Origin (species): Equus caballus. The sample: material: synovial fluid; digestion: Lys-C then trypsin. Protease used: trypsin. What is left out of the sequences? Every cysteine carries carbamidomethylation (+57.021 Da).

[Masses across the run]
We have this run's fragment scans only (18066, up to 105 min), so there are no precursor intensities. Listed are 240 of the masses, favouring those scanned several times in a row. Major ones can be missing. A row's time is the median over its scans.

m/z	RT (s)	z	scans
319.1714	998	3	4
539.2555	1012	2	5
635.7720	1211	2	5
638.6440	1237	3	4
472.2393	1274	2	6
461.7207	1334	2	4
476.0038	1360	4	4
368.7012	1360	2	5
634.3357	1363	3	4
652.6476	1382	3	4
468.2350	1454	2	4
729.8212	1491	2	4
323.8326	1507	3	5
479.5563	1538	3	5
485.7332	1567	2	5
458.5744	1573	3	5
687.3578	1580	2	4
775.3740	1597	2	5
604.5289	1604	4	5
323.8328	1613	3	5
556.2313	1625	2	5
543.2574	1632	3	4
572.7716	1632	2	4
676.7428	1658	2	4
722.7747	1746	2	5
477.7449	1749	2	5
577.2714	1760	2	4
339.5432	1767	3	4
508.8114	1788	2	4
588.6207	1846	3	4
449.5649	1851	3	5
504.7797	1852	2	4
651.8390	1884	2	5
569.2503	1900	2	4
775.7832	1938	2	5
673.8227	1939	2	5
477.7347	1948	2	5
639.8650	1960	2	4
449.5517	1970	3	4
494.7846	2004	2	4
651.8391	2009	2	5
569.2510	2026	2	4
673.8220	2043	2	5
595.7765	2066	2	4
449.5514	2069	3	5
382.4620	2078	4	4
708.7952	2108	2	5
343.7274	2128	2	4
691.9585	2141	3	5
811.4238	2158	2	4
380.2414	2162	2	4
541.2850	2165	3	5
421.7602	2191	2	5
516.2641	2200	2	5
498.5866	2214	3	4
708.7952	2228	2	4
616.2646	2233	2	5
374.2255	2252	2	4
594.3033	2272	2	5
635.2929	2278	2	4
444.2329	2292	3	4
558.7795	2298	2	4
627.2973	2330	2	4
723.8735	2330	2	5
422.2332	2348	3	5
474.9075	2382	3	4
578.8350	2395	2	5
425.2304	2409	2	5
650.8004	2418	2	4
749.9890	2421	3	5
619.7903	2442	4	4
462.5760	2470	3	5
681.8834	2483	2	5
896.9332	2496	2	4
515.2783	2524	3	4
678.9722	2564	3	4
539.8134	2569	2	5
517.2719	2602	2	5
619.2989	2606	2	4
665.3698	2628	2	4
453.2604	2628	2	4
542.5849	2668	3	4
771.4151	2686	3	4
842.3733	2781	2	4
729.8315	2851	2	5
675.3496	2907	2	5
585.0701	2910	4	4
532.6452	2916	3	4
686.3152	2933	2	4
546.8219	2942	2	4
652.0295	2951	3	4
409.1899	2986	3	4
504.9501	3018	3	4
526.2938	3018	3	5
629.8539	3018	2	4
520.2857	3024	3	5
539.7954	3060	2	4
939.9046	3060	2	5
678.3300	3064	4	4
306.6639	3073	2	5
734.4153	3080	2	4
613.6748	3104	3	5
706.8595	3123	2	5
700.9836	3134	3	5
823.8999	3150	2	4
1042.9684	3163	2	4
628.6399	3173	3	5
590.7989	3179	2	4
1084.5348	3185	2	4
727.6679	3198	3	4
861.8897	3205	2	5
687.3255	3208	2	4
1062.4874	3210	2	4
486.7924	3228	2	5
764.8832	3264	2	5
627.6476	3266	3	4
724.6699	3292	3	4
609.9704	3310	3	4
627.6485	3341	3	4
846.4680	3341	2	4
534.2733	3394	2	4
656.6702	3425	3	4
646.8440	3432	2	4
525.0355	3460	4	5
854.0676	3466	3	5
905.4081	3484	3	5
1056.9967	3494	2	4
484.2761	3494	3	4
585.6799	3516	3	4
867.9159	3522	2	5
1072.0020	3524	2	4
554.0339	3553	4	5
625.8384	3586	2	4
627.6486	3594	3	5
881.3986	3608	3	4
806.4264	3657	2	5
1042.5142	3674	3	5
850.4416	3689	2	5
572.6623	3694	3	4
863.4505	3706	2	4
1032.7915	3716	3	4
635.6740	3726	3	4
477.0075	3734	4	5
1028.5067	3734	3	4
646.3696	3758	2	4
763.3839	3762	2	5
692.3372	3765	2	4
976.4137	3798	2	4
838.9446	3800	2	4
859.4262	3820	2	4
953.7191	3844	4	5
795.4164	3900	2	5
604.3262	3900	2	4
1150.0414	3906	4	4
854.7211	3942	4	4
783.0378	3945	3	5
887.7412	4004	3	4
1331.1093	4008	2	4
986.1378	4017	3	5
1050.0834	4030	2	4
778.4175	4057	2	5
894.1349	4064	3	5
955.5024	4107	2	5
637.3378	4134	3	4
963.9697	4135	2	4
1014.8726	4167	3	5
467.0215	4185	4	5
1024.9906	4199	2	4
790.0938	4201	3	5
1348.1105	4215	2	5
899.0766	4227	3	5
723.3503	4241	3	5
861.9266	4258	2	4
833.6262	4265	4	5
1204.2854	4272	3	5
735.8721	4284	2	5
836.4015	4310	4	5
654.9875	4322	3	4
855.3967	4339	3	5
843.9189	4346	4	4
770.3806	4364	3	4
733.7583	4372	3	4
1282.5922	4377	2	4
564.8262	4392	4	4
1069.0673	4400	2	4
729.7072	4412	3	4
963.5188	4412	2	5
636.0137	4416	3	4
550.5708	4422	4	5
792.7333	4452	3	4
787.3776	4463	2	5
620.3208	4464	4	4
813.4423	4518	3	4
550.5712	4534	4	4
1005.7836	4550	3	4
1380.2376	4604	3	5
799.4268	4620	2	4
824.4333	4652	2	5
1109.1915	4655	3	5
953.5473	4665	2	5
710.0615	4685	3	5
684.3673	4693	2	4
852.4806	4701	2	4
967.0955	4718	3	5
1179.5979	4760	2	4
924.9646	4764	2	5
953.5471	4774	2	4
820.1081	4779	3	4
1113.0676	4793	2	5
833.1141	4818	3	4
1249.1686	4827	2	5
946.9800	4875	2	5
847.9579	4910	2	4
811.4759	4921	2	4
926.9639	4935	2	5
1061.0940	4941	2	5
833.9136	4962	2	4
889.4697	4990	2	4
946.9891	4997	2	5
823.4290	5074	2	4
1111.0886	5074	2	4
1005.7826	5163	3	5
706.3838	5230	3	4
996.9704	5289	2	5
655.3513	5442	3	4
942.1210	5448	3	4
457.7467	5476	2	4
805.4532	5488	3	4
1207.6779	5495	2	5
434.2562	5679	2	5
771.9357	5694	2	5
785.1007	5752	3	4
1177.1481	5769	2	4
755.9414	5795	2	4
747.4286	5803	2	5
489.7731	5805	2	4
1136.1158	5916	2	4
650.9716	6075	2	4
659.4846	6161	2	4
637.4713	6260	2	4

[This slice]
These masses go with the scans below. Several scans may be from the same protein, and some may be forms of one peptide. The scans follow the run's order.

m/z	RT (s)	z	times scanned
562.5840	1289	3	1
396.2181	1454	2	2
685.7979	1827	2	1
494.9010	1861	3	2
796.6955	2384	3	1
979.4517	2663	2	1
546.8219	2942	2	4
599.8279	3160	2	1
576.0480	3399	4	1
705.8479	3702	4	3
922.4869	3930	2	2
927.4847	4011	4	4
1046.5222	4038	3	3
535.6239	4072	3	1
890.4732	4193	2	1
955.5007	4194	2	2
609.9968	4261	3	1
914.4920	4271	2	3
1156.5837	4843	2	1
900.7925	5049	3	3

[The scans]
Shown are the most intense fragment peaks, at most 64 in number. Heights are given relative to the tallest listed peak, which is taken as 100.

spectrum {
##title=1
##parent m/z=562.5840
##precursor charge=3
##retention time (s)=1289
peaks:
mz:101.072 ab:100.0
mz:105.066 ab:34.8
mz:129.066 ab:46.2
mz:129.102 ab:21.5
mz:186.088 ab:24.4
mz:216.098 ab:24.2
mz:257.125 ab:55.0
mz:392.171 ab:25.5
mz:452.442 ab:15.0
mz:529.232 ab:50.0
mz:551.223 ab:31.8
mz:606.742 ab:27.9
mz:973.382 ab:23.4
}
Match: AGQLSQGAAEEDHGCR (prob. 90%)
Fragment assignments: 392.17: y3+; 529.23: y4+; 973.38: y8+; 551.22: y10++; 129.07: b2+; 257.13: b3+; 606.74: y11-NH3++; 101.07: a2+; 186.09: internal-GQ; 216.10: internal-SQ

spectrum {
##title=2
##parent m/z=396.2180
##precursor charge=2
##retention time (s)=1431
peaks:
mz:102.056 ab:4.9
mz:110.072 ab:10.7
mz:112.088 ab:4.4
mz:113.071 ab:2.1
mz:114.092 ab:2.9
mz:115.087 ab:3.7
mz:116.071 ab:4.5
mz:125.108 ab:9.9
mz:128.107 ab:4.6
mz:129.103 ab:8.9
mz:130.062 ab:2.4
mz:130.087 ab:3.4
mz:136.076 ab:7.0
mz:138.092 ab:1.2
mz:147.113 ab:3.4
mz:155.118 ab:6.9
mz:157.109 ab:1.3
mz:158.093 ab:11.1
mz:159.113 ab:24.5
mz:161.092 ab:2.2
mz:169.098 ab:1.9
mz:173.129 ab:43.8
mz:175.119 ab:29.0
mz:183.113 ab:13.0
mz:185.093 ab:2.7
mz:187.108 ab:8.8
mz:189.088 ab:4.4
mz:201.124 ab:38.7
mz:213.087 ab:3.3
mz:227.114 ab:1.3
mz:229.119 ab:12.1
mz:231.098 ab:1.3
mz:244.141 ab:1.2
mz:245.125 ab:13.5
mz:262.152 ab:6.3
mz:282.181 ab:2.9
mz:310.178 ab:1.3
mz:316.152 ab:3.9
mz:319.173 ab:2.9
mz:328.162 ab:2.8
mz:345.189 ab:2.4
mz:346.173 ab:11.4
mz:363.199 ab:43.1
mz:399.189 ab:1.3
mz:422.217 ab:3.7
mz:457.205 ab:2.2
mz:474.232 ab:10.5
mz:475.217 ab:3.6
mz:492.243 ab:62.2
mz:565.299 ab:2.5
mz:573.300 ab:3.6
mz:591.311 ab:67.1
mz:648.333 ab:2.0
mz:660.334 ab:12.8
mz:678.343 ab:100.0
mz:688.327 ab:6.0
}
Match: LSVETSR (prob. 99%)
Fragment assignments: 175.12: y1+; 262.15: y2+; 363.20: y3+; 492.24: y4+; 591.31: y5+; 678.34: y6+; 201.12: b2+; 157.11: y1-H2O+; 158.09: y1-NH3+; 244.14: y2-H2O+; 245.13: y2-NH3+; 345.19: y3-H2O+; 346.17: y3-NH3+; 474.23: y4-H2O+; 475.22: y4-NH3+; 573.30: y5-H2O+; 660.33: y6-H2O+; 183.11: b2-H2O+; 282.18: b3-H2O+; 173.13: a2+; 159.11: internal-SV-CO; 161.09: internal-TS-CO; 169.10: internal-SV-H2O; 187.11: internal-SV; 189.09: internal-TS; 213.09: internal-ET-H2O; 229.12: internal-VE; 231.10: internal-ET; 316.15: internal-SVE; 102.06: immonium E; 112.09: immonium R-NH3

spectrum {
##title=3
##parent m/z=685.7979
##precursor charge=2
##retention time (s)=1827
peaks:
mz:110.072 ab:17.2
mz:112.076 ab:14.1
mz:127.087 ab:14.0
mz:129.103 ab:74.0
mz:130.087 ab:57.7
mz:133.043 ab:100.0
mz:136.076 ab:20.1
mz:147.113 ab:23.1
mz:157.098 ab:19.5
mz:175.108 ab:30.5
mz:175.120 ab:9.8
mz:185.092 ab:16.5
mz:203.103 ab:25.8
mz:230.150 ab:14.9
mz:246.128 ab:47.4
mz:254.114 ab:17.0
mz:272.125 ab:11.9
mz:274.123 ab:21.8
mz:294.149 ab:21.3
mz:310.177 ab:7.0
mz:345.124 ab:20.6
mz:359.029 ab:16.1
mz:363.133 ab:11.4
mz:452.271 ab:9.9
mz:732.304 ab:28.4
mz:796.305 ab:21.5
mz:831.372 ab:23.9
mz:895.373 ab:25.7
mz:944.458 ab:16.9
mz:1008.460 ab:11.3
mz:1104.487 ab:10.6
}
Match: TTCLVDEEEM(ox)K (prob. 99%)
Fragment assignments: 147.11: y1+; 294.15: y2+; 796.31: y6+; 895.37: y7+; 1008.46: y8+; 203.10: b2+; 363.13: b3+; 129.10: y1-H2O+; 130.09: y1-NH3+; 230.15: y2-CH4SO+; 732.30: y6-CH4SO+; 831.37: y7-CH4SO+; 944.46: y8-CH4SO+; 1104.49: y9-CH4SO+; 185.09: b2-H2O+; 345.12: b3-H2O+; 175.11: a2+; 133.04: immonium C(cam)

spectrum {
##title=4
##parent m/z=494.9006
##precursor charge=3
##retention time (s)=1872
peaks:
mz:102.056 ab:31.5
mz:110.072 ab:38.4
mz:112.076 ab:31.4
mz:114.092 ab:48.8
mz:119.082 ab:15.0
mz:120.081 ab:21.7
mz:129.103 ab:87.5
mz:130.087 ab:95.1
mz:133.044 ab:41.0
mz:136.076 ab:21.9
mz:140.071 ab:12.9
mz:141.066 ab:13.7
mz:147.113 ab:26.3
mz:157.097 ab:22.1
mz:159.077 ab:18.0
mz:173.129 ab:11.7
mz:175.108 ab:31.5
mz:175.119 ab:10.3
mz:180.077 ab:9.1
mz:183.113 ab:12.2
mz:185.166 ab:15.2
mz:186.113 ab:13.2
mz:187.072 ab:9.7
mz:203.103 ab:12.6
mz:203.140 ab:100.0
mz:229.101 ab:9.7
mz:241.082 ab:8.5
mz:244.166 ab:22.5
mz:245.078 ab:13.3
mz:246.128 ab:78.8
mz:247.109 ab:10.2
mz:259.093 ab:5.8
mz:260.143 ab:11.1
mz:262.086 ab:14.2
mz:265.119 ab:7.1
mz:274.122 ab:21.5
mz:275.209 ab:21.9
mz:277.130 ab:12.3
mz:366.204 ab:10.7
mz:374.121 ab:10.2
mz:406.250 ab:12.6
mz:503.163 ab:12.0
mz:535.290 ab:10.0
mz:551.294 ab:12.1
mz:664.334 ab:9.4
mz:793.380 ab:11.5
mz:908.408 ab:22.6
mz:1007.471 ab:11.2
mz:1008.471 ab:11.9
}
Against scan 3, this peptide measures about 112.10 Da heavier. Shared peaks include scan 3's b2+ and y1+. Moved by the same mass: scan 3's y2+ to 406.25 (y3+ here), y6+ to 908.41 (y7+ here), y7+ to 1007.47 (y8+ here).
Match: TTCLVDEEEMKK (prob. 99%)
Fragment assignments: 147.11: y1+; 275.21: y2+; 406.25: y3+; 535.29: y4+; 664.33: y5+; 793.38: y6+; 908.41: y7+; 1007.47: y8+; 203.10: b2+; 129.10: y1-H2O+; 130.09: y1-NH3+; 175.11: a2+; 374.12: internal-DEE; 503.16: internal-DEEE; 102.06: immonium E; 133.04: immonium C(cam); 1008.47: y8+ M+1

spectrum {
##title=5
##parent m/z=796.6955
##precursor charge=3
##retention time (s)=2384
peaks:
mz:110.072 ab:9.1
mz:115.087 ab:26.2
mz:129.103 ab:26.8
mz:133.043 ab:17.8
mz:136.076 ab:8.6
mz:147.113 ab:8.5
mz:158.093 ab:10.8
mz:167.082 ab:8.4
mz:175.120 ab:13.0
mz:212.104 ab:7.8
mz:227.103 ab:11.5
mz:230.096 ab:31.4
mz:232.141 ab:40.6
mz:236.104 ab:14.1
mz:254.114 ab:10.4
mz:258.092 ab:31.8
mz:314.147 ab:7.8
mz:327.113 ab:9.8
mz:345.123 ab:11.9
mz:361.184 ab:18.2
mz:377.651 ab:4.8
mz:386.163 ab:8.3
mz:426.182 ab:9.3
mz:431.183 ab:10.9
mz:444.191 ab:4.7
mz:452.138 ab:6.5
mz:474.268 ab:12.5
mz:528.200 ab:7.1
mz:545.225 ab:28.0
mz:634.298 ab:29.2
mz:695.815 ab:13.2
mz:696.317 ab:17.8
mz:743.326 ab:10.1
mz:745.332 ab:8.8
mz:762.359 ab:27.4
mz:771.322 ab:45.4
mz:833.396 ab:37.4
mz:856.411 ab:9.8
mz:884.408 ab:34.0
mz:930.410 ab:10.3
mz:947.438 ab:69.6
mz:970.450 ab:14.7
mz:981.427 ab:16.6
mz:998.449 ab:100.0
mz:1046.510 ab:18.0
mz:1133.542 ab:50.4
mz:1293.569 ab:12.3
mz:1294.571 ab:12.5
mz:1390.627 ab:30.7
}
Match: NCRNPELNPCSVNAQCIEGR (prob. 99%)
Fragment assignments: 175.12: y1+; 232.14: y2+; 361.18: y3+; 474.27: y4+; 634.30: y5+; 762.36: y6+; 833.40: y7+; 947.44: y8+; 1046.51: y9+; 1133.54: y10+; 1293.57: y11+; 1390.63: y12+; 695.82: y12++; 431.18: b3+; 545.23: b4+; 771.32: b6+; 386.16: b6++; 884.41: b7+; 998.45: b8+; 158.09: y1-NH3+; 745.33: y6-NH3+; 930.41: y8-NH3+; 970.45: y17-H2O++; 528.20: b4-NH3+; 377.65: b6-NH3++; 981.43: b8-NH3+; 743.33: a6+; 856.41: a7+; 212.10: internal-NP; 227.10: internal-PE; 230.10: internal-PC-CO; 258.09: internal-PC; 314.15: internal-NAQ; 327.11: internal-PCS-H2O; 345.12: internal-PCS; 444.19: internal-PCSV; 133.04: immonium C(cam); 696.32: y12++ M+1; 1294.57: y11+ M+1

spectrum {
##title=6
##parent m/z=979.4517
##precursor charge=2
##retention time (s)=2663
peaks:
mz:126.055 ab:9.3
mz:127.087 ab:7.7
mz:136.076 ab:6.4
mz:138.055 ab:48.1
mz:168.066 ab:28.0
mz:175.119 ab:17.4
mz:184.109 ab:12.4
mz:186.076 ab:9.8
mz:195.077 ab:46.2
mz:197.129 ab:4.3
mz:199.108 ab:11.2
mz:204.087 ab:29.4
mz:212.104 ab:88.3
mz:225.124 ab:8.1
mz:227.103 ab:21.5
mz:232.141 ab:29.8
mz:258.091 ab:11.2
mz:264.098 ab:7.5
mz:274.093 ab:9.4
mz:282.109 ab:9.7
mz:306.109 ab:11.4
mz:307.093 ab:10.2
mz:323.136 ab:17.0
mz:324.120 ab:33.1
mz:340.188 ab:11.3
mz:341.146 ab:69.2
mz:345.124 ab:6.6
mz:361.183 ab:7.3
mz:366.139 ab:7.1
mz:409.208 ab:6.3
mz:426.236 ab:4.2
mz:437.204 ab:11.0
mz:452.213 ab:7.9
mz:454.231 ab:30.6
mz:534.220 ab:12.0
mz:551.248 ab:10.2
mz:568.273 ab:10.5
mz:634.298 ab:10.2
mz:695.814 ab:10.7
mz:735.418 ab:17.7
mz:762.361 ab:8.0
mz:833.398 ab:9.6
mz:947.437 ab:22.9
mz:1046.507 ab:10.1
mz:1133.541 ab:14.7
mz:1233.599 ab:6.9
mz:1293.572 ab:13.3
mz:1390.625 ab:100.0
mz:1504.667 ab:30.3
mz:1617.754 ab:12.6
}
Relative to scan 5, the neutral mass is about 430.18 Da lighter. Shared peaks include scan 5's y6+, y7+, y8+, y9+, y10+, y11+, y12+ and y12++. Moved by the same mass: that scan's b6+ to 341.15 (b3+ here), b7+ to 454.23 (b4+ here), b8+ to 568.27 (b5+ here).
Match: NPELNPCSVNAQCIEGR (prob. 99%)
Fragment assignments: 175.12: y1+; 232.14: y2+; 361.18: y3+; 634.30: y5+; 762.36: y6+; 833.40: y7+; 947.44: y8+; 1046.51: y9+; 1133.54: y10+; 1293.57: y11+; 1390.63: y12+; 695.81: y12++; 1504.67: y13+; 1617.75: y14+; 212.10: b2+; 341.15: b3+; 454.23: b4+; 568.27: b5+; 195.08: b2-NH3+; 323.14: b3-H2O+; 324.12: b3-NH3+; 437.20: b4-NH3+; 551.25: b5-NH3+; 184.11: a2+; 426.24: a4+; 199.11: internal-PE-CO; 227.10: internal-PE; 258.09: internal-PC; 340.19: internal-PEL; 345.12: internal-PCS

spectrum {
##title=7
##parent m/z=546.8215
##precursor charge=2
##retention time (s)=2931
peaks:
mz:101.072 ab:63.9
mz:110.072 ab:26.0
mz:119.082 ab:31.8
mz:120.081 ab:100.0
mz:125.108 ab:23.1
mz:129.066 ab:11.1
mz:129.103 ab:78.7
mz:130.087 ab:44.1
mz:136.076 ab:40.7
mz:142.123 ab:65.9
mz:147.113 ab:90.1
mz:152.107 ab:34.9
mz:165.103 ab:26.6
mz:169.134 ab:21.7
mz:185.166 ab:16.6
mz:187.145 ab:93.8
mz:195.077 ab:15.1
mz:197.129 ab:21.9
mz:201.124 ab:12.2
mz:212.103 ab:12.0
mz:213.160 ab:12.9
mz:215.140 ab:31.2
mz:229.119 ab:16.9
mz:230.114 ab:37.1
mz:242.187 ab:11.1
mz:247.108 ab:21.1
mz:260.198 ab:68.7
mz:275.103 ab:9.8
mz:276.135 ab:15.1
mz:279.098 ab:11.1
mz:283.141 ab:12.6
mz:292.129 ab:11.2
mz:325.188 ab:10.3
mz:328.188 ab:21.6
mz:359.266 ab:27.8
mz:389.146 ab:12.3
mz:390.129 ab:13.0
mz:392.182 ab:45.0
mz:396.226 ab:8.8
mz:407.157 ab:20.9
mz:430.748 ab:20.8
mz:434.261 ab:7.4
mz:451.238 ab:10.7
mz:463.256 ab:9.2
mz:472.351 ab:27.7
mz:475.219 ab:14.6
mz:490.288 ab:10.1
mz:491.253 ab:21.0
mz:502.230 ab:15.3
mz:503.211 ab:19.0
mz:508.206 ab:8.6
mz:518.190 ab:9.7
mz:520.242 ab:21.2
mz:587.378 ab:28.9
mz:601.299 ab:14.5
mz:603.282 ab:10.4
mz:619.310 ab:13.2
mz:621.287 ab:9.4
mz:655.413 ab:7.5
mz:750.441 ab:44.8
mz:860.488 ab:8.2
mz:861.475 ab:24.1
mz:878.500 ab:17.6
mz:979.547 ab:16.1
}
Match: LTQYDLVIK (prob. 99%)
Fragment assignments: 147.11: y1+; 260.20: y2+; 359.27: y3+; 472.35: y4+; 587.38: y5+; 750.44: y6+; 878.50: y7+; 979.55: y8+; 215.14: b2+; 621.29: b5+; 129.10: y1-H2O+; 130.09: y1-NH3+; 242.19: y2-H2O+; 860.49: y7-H2O+; 861.48: y7-NH3+; 430.75: y7-H2O++; 197.13: b2-H2O+; 325.19: b3-H2O+; 603.28: b5-H2O+; 187.15: a2+; 328.19: internal-DLV; 392.18: internal-YDL; 407.16: internal-QYD; 491.25: internal-YDLV; 508.21: internal-TQYD; 520.24: internal-QYDL; 101.07: immonium Q; 136.08: immonium Y

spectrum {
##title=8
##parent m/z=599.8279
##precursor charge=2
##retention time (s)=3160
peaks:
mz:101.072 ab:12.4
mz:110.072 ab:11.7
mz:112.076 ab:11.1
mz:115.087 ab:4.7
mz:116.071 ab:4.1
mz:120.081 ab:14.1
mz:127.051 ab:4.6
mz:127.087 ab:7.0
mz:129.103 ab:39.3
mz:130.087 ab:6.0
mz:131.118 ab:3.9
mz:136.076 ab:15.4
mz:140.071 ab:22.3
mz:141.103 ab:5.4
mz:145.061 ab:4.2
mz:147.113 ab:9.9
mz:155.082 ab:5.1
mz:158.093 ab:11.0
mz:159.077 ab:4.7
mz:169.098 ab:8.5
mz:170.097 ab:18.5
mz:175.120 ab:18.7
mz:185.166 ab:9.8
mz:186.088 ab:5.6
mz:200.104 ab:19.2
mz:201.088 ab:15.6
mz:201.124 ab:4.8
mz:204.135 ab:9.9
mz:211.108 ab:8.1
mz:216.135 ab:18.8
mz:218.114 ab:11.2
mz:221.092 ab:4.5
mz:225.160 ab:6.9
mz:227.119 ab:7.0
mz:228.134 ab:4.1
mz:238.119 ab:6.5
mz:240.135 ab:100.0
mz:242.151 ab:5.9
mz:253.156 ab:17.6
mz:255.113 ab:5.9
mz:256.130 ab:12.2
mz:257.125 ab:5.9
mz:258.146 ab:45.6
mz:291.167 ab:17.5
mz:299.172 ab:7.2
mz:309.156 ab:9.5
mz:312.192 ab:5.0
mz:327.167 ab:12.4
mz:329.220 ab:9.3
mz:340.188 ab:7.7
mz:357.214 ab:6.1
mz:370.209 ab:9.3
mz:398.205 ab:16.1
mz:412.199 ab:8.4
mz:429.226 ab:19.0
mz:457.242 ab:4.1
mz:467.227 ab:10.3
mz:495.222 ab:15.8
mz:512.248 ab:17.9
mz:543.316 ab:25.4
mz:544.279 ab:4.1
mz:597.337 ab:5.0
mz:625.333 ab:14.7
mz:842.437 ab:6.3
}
Match: GSLVPASAANLQA (prob. 65%)
Fragment assignments: 218.11: y2+; 842.44: y9+; 145.06: b2+; 258.15: b3+; 357.21: b4+; 200.10: y2-H2O+; 201.09: y2-NH3+; 127.05: b2-H2O+; 240.14: b3-H2O+; 329.22: a4+; 238.12: internal-PAS-H2O; 256.13: internal-PAS; 257.13: internal-AAN; 299.17: internal-ANL; 327.17: internal-PASA; 370.21: internal-AANL; 398.21: internal-PASAA; 512.25: internal-PASAAN; 101.07: immonium Q

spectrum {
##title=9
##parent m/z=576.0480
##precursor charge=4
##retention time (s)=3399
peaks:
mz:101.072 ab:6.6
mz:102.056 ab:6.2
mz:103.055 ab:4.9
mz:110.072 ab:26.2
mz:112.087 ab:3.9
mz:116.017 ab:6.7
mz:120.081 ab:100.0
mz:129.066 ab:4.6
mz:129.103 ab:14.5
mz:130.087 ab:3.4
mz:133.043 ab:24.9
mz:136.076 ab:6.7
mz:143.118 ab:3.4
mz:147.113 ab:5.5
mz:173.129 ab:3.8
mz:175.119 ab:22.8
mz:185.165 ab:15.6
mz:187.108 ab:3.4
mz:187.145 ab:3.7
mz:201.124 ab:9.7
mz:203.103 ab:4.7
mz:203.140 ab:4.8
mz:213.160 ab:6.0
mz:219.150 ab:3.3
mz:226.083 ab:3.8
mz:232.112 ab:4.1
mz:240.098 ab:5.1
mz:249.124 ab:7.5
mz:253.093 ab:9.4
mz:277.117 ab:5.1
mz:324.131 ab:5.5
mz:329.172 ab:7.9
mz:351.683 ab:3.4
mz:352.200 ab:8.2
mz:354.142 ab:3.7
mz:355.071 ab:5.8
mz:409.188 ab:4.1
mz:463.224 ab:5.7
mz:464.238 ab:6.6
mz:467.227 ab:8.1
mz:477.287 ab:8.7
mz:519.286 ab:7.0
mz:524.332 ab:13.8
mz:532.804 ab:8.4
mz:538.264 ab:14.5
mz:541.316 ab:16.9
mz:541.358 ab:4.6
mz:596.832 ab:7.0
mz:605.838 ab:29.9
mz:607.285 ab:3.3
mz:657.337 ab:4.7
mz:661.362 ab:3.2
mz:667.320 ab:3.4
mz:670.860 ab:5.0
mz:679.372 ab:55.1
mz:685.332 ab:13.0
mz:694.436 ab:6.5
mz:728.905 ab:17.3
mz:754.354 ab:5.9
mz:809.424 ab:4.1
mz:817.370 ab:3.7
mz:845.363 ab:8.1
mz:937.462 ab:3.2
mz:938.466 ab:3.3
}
Match: TIHDAFCVFEQNQGLPLRR (prob. 99%)
Fragment assignments: 175.12: y1+; 541.36: y4+; 477.29: y8++; 541.32: y9++; 605.84: y10++; 679.37: y11++; 728.91: y12++; 352.20: b3+; 467.23: b4+; 538.26: b5+; 685.33: b6+; 845.36: b7+; 524.33: y4-NH3+; 694.44: y6-NH3+; 532.80: y9-NH3++; 596.83: y10-H2O++; 670.86: y11-NH3++; 667.32: b6-H2O+; 187.15: a2+; 657.34: a6+; 817.37: a7+; 249.12: internal-FE-CO; 253.09: internal-HD; 277.12: internal-FE; 324.13: internal-HDA; 101.07: immonium Q; 102.06: immonium E; 110.07: immonium H; 112.09: immonium R-NH3; 120.08: immonium F; 133.04: immonium C(cam)

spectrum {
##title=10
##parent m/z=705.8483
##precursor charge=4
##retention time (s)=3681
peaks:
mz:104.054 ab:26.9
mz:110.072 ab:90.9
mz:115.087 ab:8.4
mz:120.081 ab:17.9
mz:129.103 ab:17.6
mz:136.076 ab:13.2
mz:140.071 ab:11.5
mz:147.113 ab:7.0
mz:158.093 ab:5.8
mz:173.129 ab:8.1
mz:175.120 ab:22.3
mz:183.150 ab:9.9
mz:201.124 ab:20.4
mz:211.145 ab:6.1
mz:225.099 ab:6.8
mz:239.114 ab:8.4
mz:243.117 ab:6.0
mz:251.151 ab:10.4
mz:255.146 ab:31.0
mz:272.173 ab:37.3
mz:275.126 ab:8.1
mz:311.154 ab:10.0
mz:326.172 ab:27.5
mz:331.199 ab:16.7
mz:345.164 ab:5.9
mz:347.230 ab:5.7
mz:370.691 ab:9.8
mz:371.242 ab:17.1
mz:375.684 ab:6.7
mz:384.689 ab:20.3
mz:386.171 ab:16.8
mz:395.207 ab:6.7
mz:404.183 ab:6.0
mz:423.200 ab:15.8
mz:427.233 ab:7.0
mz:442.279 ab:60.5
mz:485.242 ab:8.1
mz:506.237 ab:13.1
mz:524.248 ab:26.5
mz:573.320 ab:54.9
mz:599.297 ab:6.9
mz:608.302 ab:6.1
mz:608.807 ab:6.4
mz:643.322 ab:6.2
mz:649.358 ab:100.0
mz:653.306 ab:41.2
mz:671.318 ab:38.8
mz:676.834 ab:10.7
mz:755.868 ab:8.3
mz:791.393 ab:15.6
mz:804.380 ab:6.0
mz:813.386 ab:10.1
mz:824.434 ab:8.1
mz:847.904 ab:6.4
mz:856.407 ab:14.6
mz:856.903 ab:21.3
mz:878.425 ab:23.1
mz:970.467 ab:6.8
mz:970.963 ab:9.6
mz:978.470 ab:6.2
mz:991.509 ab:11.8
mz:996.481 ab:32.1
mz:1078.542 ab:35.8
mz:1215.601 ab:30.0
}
Match: GDIHTFPLDLSNSAHHSLSSMMAVPR (prob. 99%)
Fragment assignments: 175.12: y1+; 272.17: y2+; 371.24: y3+; 442.28: y4+; 573.32: y5+; 791.39: y7+; 878.43: y8+; 991.51: y9+; 1078.54: y10+; 1215.60: y11+; 608.30: y11++; 676.83: y12++; 755.87: y14++; 856.41: y16++; 970.47: y18++; 423.20: b4+; 524.25: b5+; 671.32: b6+; 384.69: b7++; 996.48: b9+; 158.09: y1-NH3+; 255.15: y2-NH3+; 599.30: y11-H2O++; 804.38: y15-NH3++; 506.24: b5-H2O+; 653.31: b6-H2O+; 375.68: b7-H2O++; 978.47: b9-H2O+; 395.21: a4+; 643.32: a6+; 173.13: internal-LS-CO; 183.15: internal-PL-CO; 201.12: internal-LS; 211.15: internal-PL; 225.10: internal-HS; 239.11: internal-HT; 251.15: internal-IH; 275.13: internal-HH; 326.17: internal-PLD; 104.05: immonium M; 110.07: immonium H; 120.08: immonium F; 608.81: y11++ M+1; 856.90: y16++ M+1; 970.96: y18++ M+1

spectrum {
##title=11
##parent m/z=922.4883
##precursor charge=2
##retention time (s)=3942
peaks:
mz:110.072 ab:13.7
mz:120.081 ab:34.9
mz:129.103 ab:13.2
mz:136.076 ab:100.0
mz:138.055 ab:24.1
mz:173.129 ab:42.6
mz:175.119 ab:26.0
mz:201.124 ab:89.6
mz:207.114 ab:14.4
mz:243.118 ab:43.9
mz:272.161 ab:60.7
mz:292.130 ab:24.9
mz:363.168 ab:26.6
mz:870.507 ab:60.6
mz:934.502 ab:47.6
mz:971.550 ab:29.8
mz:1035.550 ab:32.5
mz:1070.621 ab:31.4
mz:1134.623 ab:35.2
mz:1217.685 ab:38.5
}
Match: SLAYQFVTPLTSM(ox)TIR (prob. 50%); else SLAYQFVTP(ox)LTSMTIR (prob. 40%)
Fragment assignments (first sequence): 175.12: y1+; 934.50: y8+; 1035.55: y9+; 1134.62: y10+; 201.12: b2+; 272.16: b3+; 870.51: y8-CH4SO+; 971.55: y9-CH4SO+; 1070.62: y10-CH4SO+; 1217.69: y11-CH4SO+; 173.13: a2+; 292.13: internal-YQ; 363.17: internal-AYQ; 120.08: immonium F; 136.08: immonium Y

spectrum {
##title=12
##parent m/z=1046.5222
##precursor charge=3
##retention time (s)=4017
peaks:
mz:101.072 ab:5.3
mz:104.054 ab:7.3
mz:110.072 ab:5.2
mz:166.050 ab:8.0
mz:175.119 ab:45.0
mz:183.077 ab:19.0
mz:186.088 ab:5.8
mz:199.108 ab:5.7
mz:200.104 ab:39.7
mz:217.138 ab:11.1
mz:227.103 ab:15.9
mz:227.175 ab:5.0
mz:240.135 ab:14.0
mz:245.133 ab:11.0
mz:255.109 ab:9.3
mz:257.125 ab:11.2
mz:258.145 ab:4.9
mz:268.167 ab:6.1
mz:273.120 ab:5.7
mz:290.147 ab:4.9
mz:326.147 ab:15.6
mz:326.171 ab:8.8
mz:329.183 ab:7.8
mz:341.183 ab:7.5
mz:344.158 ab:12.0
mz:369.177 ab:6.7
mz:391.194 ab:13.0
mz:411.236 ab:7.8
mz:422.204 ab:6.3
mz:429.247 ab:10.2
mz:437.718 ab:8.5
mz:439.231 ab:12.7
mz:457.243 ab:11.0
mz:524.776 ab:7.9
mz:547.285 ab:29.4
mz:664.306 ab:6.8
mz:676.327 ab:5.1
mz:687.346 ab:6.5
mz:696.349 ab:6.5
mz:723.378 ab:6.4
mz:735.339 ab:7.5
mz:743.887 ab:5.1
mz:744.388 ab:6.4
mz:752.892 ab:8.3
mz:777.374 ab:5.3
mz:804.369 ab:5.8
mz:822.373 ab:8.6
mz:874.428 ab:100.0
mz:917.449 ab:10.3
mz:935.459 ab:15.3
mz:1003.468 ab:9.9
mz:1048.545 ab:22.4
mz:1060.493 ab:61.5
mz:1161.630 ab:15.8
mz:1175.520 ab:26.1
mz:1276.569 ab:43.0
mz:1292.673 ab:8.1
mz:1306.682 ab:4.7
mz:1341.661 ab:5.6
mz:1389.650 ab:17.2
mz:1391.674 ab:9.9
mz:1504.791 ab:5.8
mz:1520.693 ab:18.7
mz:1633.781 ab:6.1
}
Match: AQGSLPEVSNHASILIMLTDGEPTEGVTDR (prob. 99%)
Fragment assignments: 175.12: y1+; 290.15: y2+; 391.19: y3+; 547.29: y5+; 676.33: y6+; 777.37: y7+; 874.43: y8+; 437.72: y8++; 1003.47: y9+; 1060.49: y10+; 1175.52: y11+; 1276.57: y12+; 1389.65: y13+; 1520.69: y14+; 1633.78: y15+; 200.10: b2+; 257.13: b3+; 344.16: b4+; 457.24: b5+; 696.35: b14++; 1504.79: b15+; 752.89: b15++; 273.12: y2-NH3+; 183.08: b2-NH3+; 326.15: b4-H2O+; 439.23: b5-H2O+; 687.35: b14-H2O++; 743.89: b15-H2O++; 429.25: a5+; 186.09: internal-QG; 199.11: internal-PT; 217.14: internal-IM-CO; 227.10: internal-PE; 227.18: internal-IL; 240.14: internal-GSL-H2O; 245.13: internal-IM; 258.15: internal-GSL; 326.17: internal-PEV; 664.31: internal-PEVSNH; 101.07: immonium Q; 104.05: immonium M; 110.07: immonium H; 744.39: b15-H2O++ M+1

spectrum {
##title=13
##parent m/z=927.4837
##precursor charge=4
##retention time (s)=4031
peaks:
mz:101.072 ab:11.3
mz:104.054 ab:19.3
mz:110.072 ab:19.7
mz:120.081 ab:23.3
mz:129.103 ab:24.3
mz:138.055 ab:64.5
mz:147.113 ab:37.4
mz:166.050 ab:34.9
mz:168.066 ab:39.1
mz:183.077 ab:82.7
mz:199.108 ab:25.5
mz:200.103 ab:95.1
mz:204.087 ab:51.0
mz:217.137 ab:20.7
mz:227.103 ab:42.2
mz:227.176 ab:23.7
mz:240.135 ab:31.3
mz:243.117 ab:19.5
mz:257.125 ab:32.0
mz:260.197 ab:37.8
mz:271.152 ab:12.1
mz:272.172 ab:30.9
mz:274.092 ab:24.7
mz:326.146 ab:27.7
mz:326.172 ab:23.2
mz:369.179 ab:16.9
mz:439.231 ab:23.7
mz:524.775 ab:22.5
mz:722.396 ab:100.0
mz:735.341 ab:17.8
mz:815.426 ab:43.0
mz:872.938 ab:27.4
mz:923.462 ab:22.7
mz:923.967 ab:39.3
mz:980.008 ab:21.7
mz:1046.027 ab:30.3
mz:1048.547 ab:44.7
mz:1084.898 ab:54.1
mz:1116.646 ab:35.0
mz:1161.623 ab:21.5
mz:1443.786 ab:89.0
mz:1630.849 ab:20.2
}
Against scan 12, this peptide measures about 569.36 Da heavier. Recurring here: scan 12's b2+ and b3+. Shifted by that mass, divided by the ion's charge: scan 12's y5+ to 1116.65 (y10+ here), y8+ to 1443.79 (y13+ here), y8++ to 722.40 (y13++ here).
Match: AQGSLPEVSNHASILIMLTDGEPTEGVTDRSQILK (prob. 90%)
Fragment assignments: 147.11: y1+; 260.20: y2+; 1116.65: y10+; 1443.79: y13+; 722.40: y13++; 815.43: y15++; 872.94: y16++; 923.46: y17++; 980.01: y18++; 200.10: b2+; 257.13: b3+; 129.10: y1-H2O+; 183.08: b2-NH3+; 326.15: b4-H2O+; 439.23: b5-H2O+; 199.11: internal-PT; 227.10: internal-PE; 227.18: internal-IL; 326.17: internal-PEV; 101.07: immonium Q; 104.05: immonium M; 110.07: immonium H; 923.97: y17++ M+1

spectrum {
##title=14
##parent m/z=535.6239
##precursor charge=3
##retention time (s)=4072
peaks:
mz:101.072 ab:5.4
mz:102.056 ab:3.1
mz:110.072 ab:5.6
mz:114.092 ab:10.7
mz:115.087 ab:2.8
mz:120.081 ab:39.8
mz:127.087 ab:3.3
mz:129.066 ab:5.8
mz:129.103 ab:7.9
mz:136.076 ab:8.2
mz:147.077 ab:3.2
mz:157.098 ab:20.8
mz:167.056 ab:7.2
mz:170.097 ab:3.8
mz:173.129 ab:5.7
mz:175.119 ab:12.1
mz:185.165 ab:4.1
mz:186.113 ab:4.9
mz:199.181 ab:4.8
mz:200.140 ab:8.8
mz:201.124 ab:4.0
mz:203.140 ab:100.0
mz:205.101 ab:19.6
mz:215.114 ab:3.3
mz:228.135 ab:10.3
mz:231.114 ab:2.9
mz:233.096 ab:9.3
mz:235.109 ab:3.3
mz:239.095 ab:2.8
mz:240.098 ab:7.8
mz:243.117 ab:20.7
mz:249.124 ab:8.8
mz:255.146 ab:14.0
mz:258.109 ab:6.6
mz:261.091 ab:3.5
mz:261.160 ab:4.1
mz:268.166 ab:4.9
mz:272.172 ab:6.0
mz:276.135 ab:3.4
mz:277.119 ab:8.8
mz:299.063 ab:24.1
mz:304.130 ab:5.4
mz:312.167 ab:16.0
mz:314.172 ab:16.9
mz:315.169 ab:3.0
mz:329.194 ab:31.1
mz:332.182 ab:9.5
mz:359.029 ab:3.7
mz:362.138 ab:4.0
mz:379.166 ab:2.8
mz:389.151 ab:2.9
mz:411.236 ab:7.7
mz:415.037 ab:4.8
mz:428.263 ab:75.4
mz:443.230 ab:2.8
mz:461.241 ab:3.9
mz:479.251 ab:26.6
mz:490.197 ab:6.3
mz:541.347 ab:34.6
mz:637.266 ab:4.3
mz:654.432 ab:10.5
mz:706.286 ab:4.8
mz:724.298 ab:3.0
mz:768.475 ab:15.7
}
Match: TMEQFSINLIVGPR (prob. 99%)
Fragment assignments: 175.12: y1+; 272.17: y2+; 329.19: y3+; 428.26: y4+; 541.35: y5+; 654.43: y6+; 768.48: y7+; 233.10: b2+; 362.14: b3+; 490.20: b4+; 637.27: b5+; 724.30: b6+; 255.15: y2-NH3+; 312.17: y3-NH3+; 411.24: y4-NH3+; 706.29: b6-H2O+; 205.10: a2+; 129.10: internal-VG-CO; 157.10: internal-VG; 173.13: internal-SI-CO; 200.14: internal-IN-CO; 201.12: internal-SI; 228.14: internal-IN; 235.11: internal-FS; 240.10: internal-EQ-H2O; 258.11: internal-EQ; 261.09: internal-ME; 276.14: internal-QF; 315.17: internal-SIN; 389.15: internal-MEQ; 101.07: immonium Q; 102.06: immonium E; 120.08: immonium F

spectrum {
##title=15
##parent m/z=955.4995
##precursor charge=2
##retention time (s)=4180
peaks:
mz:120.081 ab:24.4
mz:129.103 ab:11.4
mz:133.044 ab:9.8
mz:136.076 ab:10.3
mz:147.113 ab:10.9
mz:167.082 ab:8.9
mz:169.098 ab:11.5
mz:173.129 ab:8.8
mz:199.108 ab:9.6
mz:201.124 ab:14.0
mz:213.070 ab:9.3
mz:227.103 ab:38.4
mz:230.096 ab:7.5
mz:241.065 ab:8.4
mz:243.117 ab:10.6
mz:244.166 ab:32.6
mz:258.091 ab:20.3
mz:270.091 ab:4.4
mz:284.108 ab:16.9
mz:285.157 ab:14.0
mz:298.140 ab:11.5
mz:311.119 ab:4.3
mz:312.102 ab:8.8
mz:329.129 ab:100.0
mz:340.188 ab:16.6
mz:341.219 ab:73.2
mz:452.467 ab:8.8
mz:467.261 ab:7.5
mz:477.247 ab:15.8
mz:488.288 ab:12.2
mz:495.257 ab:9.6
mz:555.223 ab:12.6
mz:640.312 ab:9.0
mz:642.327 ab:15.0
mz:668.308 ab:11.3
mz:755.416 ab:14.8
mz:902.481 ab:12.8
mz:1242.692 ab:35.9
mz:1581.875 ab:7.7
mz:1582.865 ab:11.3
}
Match: CPAPELPGGPSVFIFPPK (prob. 90%)
Fragment assignments: 147.11: y1+; 244.17: y2+; 341.22: y3+; 488.29: y4+; 1242.69: y12+; 1581.88: y15+; 258.09: b2+; 329.13: b3+; 555.22: b5+; 668.31: b6+; 129.10: y1-H2O+; 311.12: b3-H2O+; 133.04: a1+; 230.10: a2+; 640.31: a6+; 169.10: internal-PA; 199.11: internal-PE-CO; 227.10: internal-PE; 298.14: internal-APE; 340.19: internal-PEL; 495.26: internal-PGGPSV; 120.08: immonium F

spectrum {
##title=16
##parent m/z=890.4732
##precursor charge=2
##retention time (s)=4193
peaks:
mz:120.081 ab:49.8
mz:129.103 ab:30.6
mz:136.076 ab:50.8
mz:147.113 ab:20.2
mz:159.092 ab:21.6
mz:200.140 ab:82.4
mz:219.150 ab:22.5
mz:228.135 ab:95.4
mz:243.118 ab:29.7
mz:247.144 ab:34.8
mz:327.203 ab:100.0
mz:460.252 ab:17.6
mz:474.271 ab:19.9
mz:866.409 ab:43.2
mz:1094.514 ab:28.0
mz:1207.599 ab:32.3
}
Match: NLVFVIDISTSMQGQK (prob. 99%)
Fragment assignments: 147.11: y1+; 460.25: y4+; 866.41: y8+; 1094.51: y10+; 1207.60: y11+; 228.14: b2+; 327.20: b3+; 474.27: b4+; 129.10: y1-H2O+; 200.14: a2+; 219.15: internal-VF-CO; 247.14: internal-VF; 120.08: immonium F

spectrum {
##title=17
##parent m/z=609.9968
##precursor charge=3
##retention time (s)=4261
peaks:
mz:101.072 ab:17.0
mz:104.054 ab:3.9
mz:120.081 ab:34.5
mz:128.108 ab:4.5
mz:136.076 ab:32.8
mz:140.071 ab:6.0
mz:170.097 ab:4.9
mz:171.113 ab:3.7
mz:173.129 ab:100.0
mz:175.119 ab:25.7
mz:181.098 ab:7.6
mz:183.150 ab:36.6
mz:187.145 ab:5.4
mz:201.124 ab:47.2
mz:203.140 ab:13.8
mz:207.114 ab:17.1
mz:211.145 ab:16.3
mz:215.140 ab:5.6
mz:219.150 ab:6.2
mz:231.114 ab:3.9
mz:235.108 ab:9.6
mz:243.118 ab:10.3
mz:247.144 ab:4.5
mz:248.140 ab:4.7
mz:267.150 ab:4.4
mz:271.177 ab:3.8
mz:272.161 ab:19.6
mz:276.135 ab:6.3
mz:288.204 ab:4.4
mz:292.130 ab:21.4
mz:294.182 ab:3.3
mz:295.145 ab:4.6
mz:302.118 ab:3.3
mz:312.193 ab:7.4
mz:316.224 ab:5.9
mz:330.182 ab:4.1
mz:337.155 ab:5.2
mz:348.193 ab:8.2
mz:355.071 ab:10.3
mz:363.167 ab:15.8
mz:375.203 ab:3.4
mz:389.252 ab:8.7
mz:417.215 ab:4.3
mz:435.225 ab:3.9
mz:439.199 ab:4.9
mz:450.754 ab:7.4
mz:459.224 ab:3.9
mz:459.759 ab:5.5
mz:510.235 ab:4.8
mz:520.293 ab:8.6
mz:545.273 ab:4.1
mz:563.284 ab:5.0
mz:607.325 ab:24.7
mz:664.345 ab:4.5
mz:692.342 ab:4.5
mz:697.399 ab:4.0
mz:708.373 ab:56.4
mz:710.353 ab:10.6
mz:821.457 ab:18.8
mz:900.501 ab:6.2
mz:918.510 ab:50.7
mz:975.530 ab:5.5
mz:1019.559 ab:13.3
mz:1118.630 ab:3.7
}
Match: SLAYQFVTPLTSMTIR (prob. 99%)
Fragment assignments: 175.12: y1+; 288.20: y2+; 389.25: y3+; 520.29: y4+; 607.33: y5+; 708.37: y6+; 821.46: y7+; 918.51: y8+; 459.76: y8++; 1019.56: y9+; 1118.63: y10+; 201.12: b2+; 272.16: b3+; 435.23: b4+; 563.28: b5+; 710.35: b6+; 271.18: y2-NH3+; 900.50: y8-H2O+; 450.75: y8-H2O++; 417.22: b4-H2O+; 545.27: b5-H2O+; 692.34: b6-H2O+; 173.13: a2+; 183.15: internal-PL-CO; 187.15: internal-LT-CO; 207.11: internal-AY-CO; 211.15: internal-PL; 215.14: internal-LT; 219.15: internal-FV-CO; 235.11: internal-AY; 247.14: internal-FV; 248.14: internal-QF-CO; 276.14: internal-QF; 292.13: internal-YQ; 294.18: internal-TPL-H2O; 312.19: internal-TPL; 348.19: internal-LAY; 363.17: internal-AYQ; 375.20: internal-QFV; 439.20: internal-YQF; 510.24: internal-AYQF; 101.07: immonium Q; 104.05: immonium M; 120.08: immonium F; 136.08: immonium Y

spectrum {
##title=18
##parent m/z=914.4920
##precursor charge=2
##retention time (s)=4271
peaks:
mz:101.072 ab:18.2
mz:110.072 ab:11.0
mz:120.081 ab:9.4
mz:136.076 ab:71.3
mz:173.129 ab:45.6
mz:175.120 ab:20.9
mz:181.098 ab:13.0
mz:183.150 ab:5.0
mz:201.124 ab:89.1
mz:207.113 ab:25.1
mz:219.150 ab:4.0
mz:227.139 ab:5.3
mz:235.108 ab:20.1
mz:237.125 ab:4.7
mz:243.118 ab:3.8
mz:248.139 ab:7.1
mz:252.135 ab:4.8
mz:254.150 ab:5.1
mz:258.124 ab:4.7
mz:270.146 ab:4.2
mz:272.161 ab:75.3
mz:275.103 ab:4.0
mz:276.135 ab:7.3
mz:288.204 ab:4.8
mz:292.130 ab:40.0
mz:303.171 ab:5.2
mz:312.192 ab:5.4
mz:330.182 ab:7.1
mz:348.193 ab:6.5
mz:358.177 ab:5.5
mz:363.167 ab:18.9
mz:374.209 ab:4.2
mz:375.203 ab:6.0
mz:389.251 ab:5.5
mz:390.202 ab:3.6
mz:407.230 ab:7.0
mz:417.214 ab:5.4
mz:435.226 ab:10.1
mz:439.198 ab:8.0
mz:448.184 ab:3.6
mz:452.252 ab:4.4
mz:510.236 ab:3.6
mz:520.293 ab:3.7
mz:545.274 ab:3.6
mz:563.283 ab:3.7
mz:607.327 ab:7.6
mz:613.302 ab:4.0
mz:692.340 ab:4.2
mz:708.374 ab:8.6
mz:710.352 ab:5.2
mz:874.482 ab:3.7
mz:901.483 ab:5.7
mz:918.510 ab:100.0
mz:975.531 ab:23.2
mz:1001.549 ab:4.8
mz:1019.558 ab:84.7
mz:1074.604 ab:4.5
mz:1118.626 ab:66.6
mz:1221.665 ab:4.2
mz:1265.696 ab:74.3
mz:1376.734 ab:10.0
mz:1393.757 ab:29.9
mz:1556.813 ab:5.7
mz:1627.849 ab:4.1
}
Same neutral mass as scan 17, in a different charge state and at about the same time. Shared peaks include that scan's y2+, y3+, y4+, y5+, y6+, y8+, y9+ and y10+.
Match: SLAYQFVTPLTSMTIR (prob. 99%)
Fragment assignments: 175.12: y1+; 288.20: y2+; 389.25: y3+; 520.29: y4+; 607.33: y5+; 708.37: y6+; 918.51: y8+; 1019.56: y9+; 1118.63: y10+; 1265.70: y11+; 1393.76: y12+; 1556.81: y13+; 1627.85: y14+; 201.12: b2+; 272.16: b3+; 435.23: b4+; 563.28: b5+; 710.35: b6+; 1221.67: b11+; 901.48: y8-NH3+; 1001.55: y9-H2O+; 1376.73: y12-NH3+; 254.15: b3-H2O+; 417.21: b4-H2O+; 545.27: b5-H2O+; 692.34: b6-H2O+; 173.13: a2+; 407.23: a4+; 207.11: internal-AY-CO; 235.11: internal-AY; 248.14: internal-QF-CO; 276.14: internal-QF; 292.13: internal-YQ; 312.19: internal-TPL; 348.19: internal-LAY; 363.17: internal-AYQ; 375.20: internal-QFV; 439.20: internal-YQF; 510.24: internal-AYQF; 101.07: immonium Q; 120.08: immonium F; 136.08: immonium Y

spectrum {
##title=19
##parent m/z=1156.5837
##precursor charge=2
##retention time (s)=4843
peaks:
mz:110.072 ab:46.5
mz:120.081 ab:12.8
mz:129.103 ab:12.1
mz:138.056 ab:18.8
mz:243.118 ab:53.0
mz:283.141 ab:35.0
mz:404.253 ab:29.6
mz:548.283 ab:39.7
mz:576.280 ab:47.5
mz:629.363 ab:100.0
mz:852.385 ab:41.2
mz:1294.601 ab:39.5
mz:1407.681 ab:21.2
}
Match: (pyro)-QLVDHFEIDVDIFEPQGISK (prob. 90%)
Fragment assignments: 404.25: y4+; 629.36: y6+; 576.28: b5+; 852.39: b7+; 1294.60: b11+; 1407.68: b12+; 129.10: y1-H2O+; 548.28: a5+; 283.14: internal-PQG; 110.07: immonium H; 120.08: immonium F

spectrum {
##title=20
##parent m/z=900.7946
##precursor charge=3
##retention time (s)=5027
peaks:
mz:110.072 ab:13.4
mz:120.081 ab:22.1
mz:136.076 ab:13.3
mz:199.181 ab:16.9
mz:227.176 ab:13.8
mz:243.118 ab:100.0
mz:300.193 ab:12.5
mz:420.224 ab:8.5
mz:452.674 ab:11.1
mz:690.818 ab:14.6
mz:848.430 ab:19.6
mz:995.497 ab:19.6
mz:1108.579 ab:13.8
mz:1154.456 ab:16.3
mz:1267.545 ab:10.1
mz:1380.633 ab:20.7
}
Match: ILGDMRPGDYFDLVLFGSGVQSWK (prob. 90%)
Fragment assignments: 420.22: y3+; 848.43: y8+; 995.50: y9+; 1108.58: y10+; 227.18: b2+; 1380.63: b12+; 690.82: b12++; 199.18: a2+; 120.08: immonium F; 136.08: immonium Y

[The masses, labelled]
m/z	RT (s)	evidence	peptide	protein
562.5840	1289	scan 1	AGQLSQGAAEEDHGCR	MRC2
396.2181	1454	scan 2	LSVETSR	IGHM
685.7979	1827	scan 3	TTCLVDEEEM(ox)K	ITIH1
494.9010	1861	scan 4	TTCLVDEEEMKK	ITIH1
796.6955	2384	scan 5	NCRNPELNPCSVNAQCIEGR	THBS4
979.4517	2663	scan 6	NPELNPCSVNAQCIEGR	THBS4
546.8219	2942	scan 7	LTQYDLVIK	ITIH1
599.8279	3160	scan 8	GSLVPASAANLQA (uncertain)	ITIH1, if the peptide is right
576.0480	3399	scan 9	TIHDAFCVFEQNQGLPLRR	G6PC1
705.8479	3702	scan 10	GDIHTFPLDLSNSAHHSLSSMMAVPR	IGHM
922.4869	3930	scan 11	SLAYQFVTPLTSM(ox)TIR (site uncertain)	ITIH1
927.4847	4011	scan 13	AQGSLPEVSNHASILIMLTDGEPTEGVTDRSQILK	ITIH1
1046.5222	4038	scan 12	AQGSLPEVSNHASILIMLTDGEPTEGVTDR	ITIH1
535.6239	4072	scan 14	TMEQFSINLIVGPR	ITIH1
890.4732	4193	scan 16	NLVFVIDISTSMQGQK	ITIH1
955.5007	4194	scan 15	CPAPELPGGPSVFIFPPK	IGHM
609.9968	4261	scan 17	SLAYQFVTPLTSMTIR	ITIH1
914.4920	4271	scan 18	SLAYQFVTPLTSMTIR	ITIH1
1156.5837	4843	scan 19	(pyro)-QLVDHFEIDVDIFEPQGISK	ITIH1
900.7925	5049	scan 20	ILGDMRPGDYFDLVLFGSGVQSWK	ITIH1

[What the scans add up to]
- Scans 2, 10 and 15: 3 peptides of Immunoglobulin heavy constant mu (IGHM, H9GZQ9). These scans cover residues 177-202, 236-253 and 419-425 of its 525 residues.
- Scans 3, 4, 7, 11, 12, 13, 14, 16, 17, 18, 19 and 20: 10 peptides of Inter-alpha-trypsin inhibitor heavy chain H1 (ITIH1, A0A9L0S1S1). These scans cover residues 141-154, 171-179, 184-203, 291-306, 317-340, 383-417, 537-548 and 596-611 of its 908 residues. Scan 8 may belong here too.
- Scans 5 and 6: 2 peptides of Thrombospondin-4 (THBS4, F7E0P3). These scans cover residues 423-442 of its 961 residues.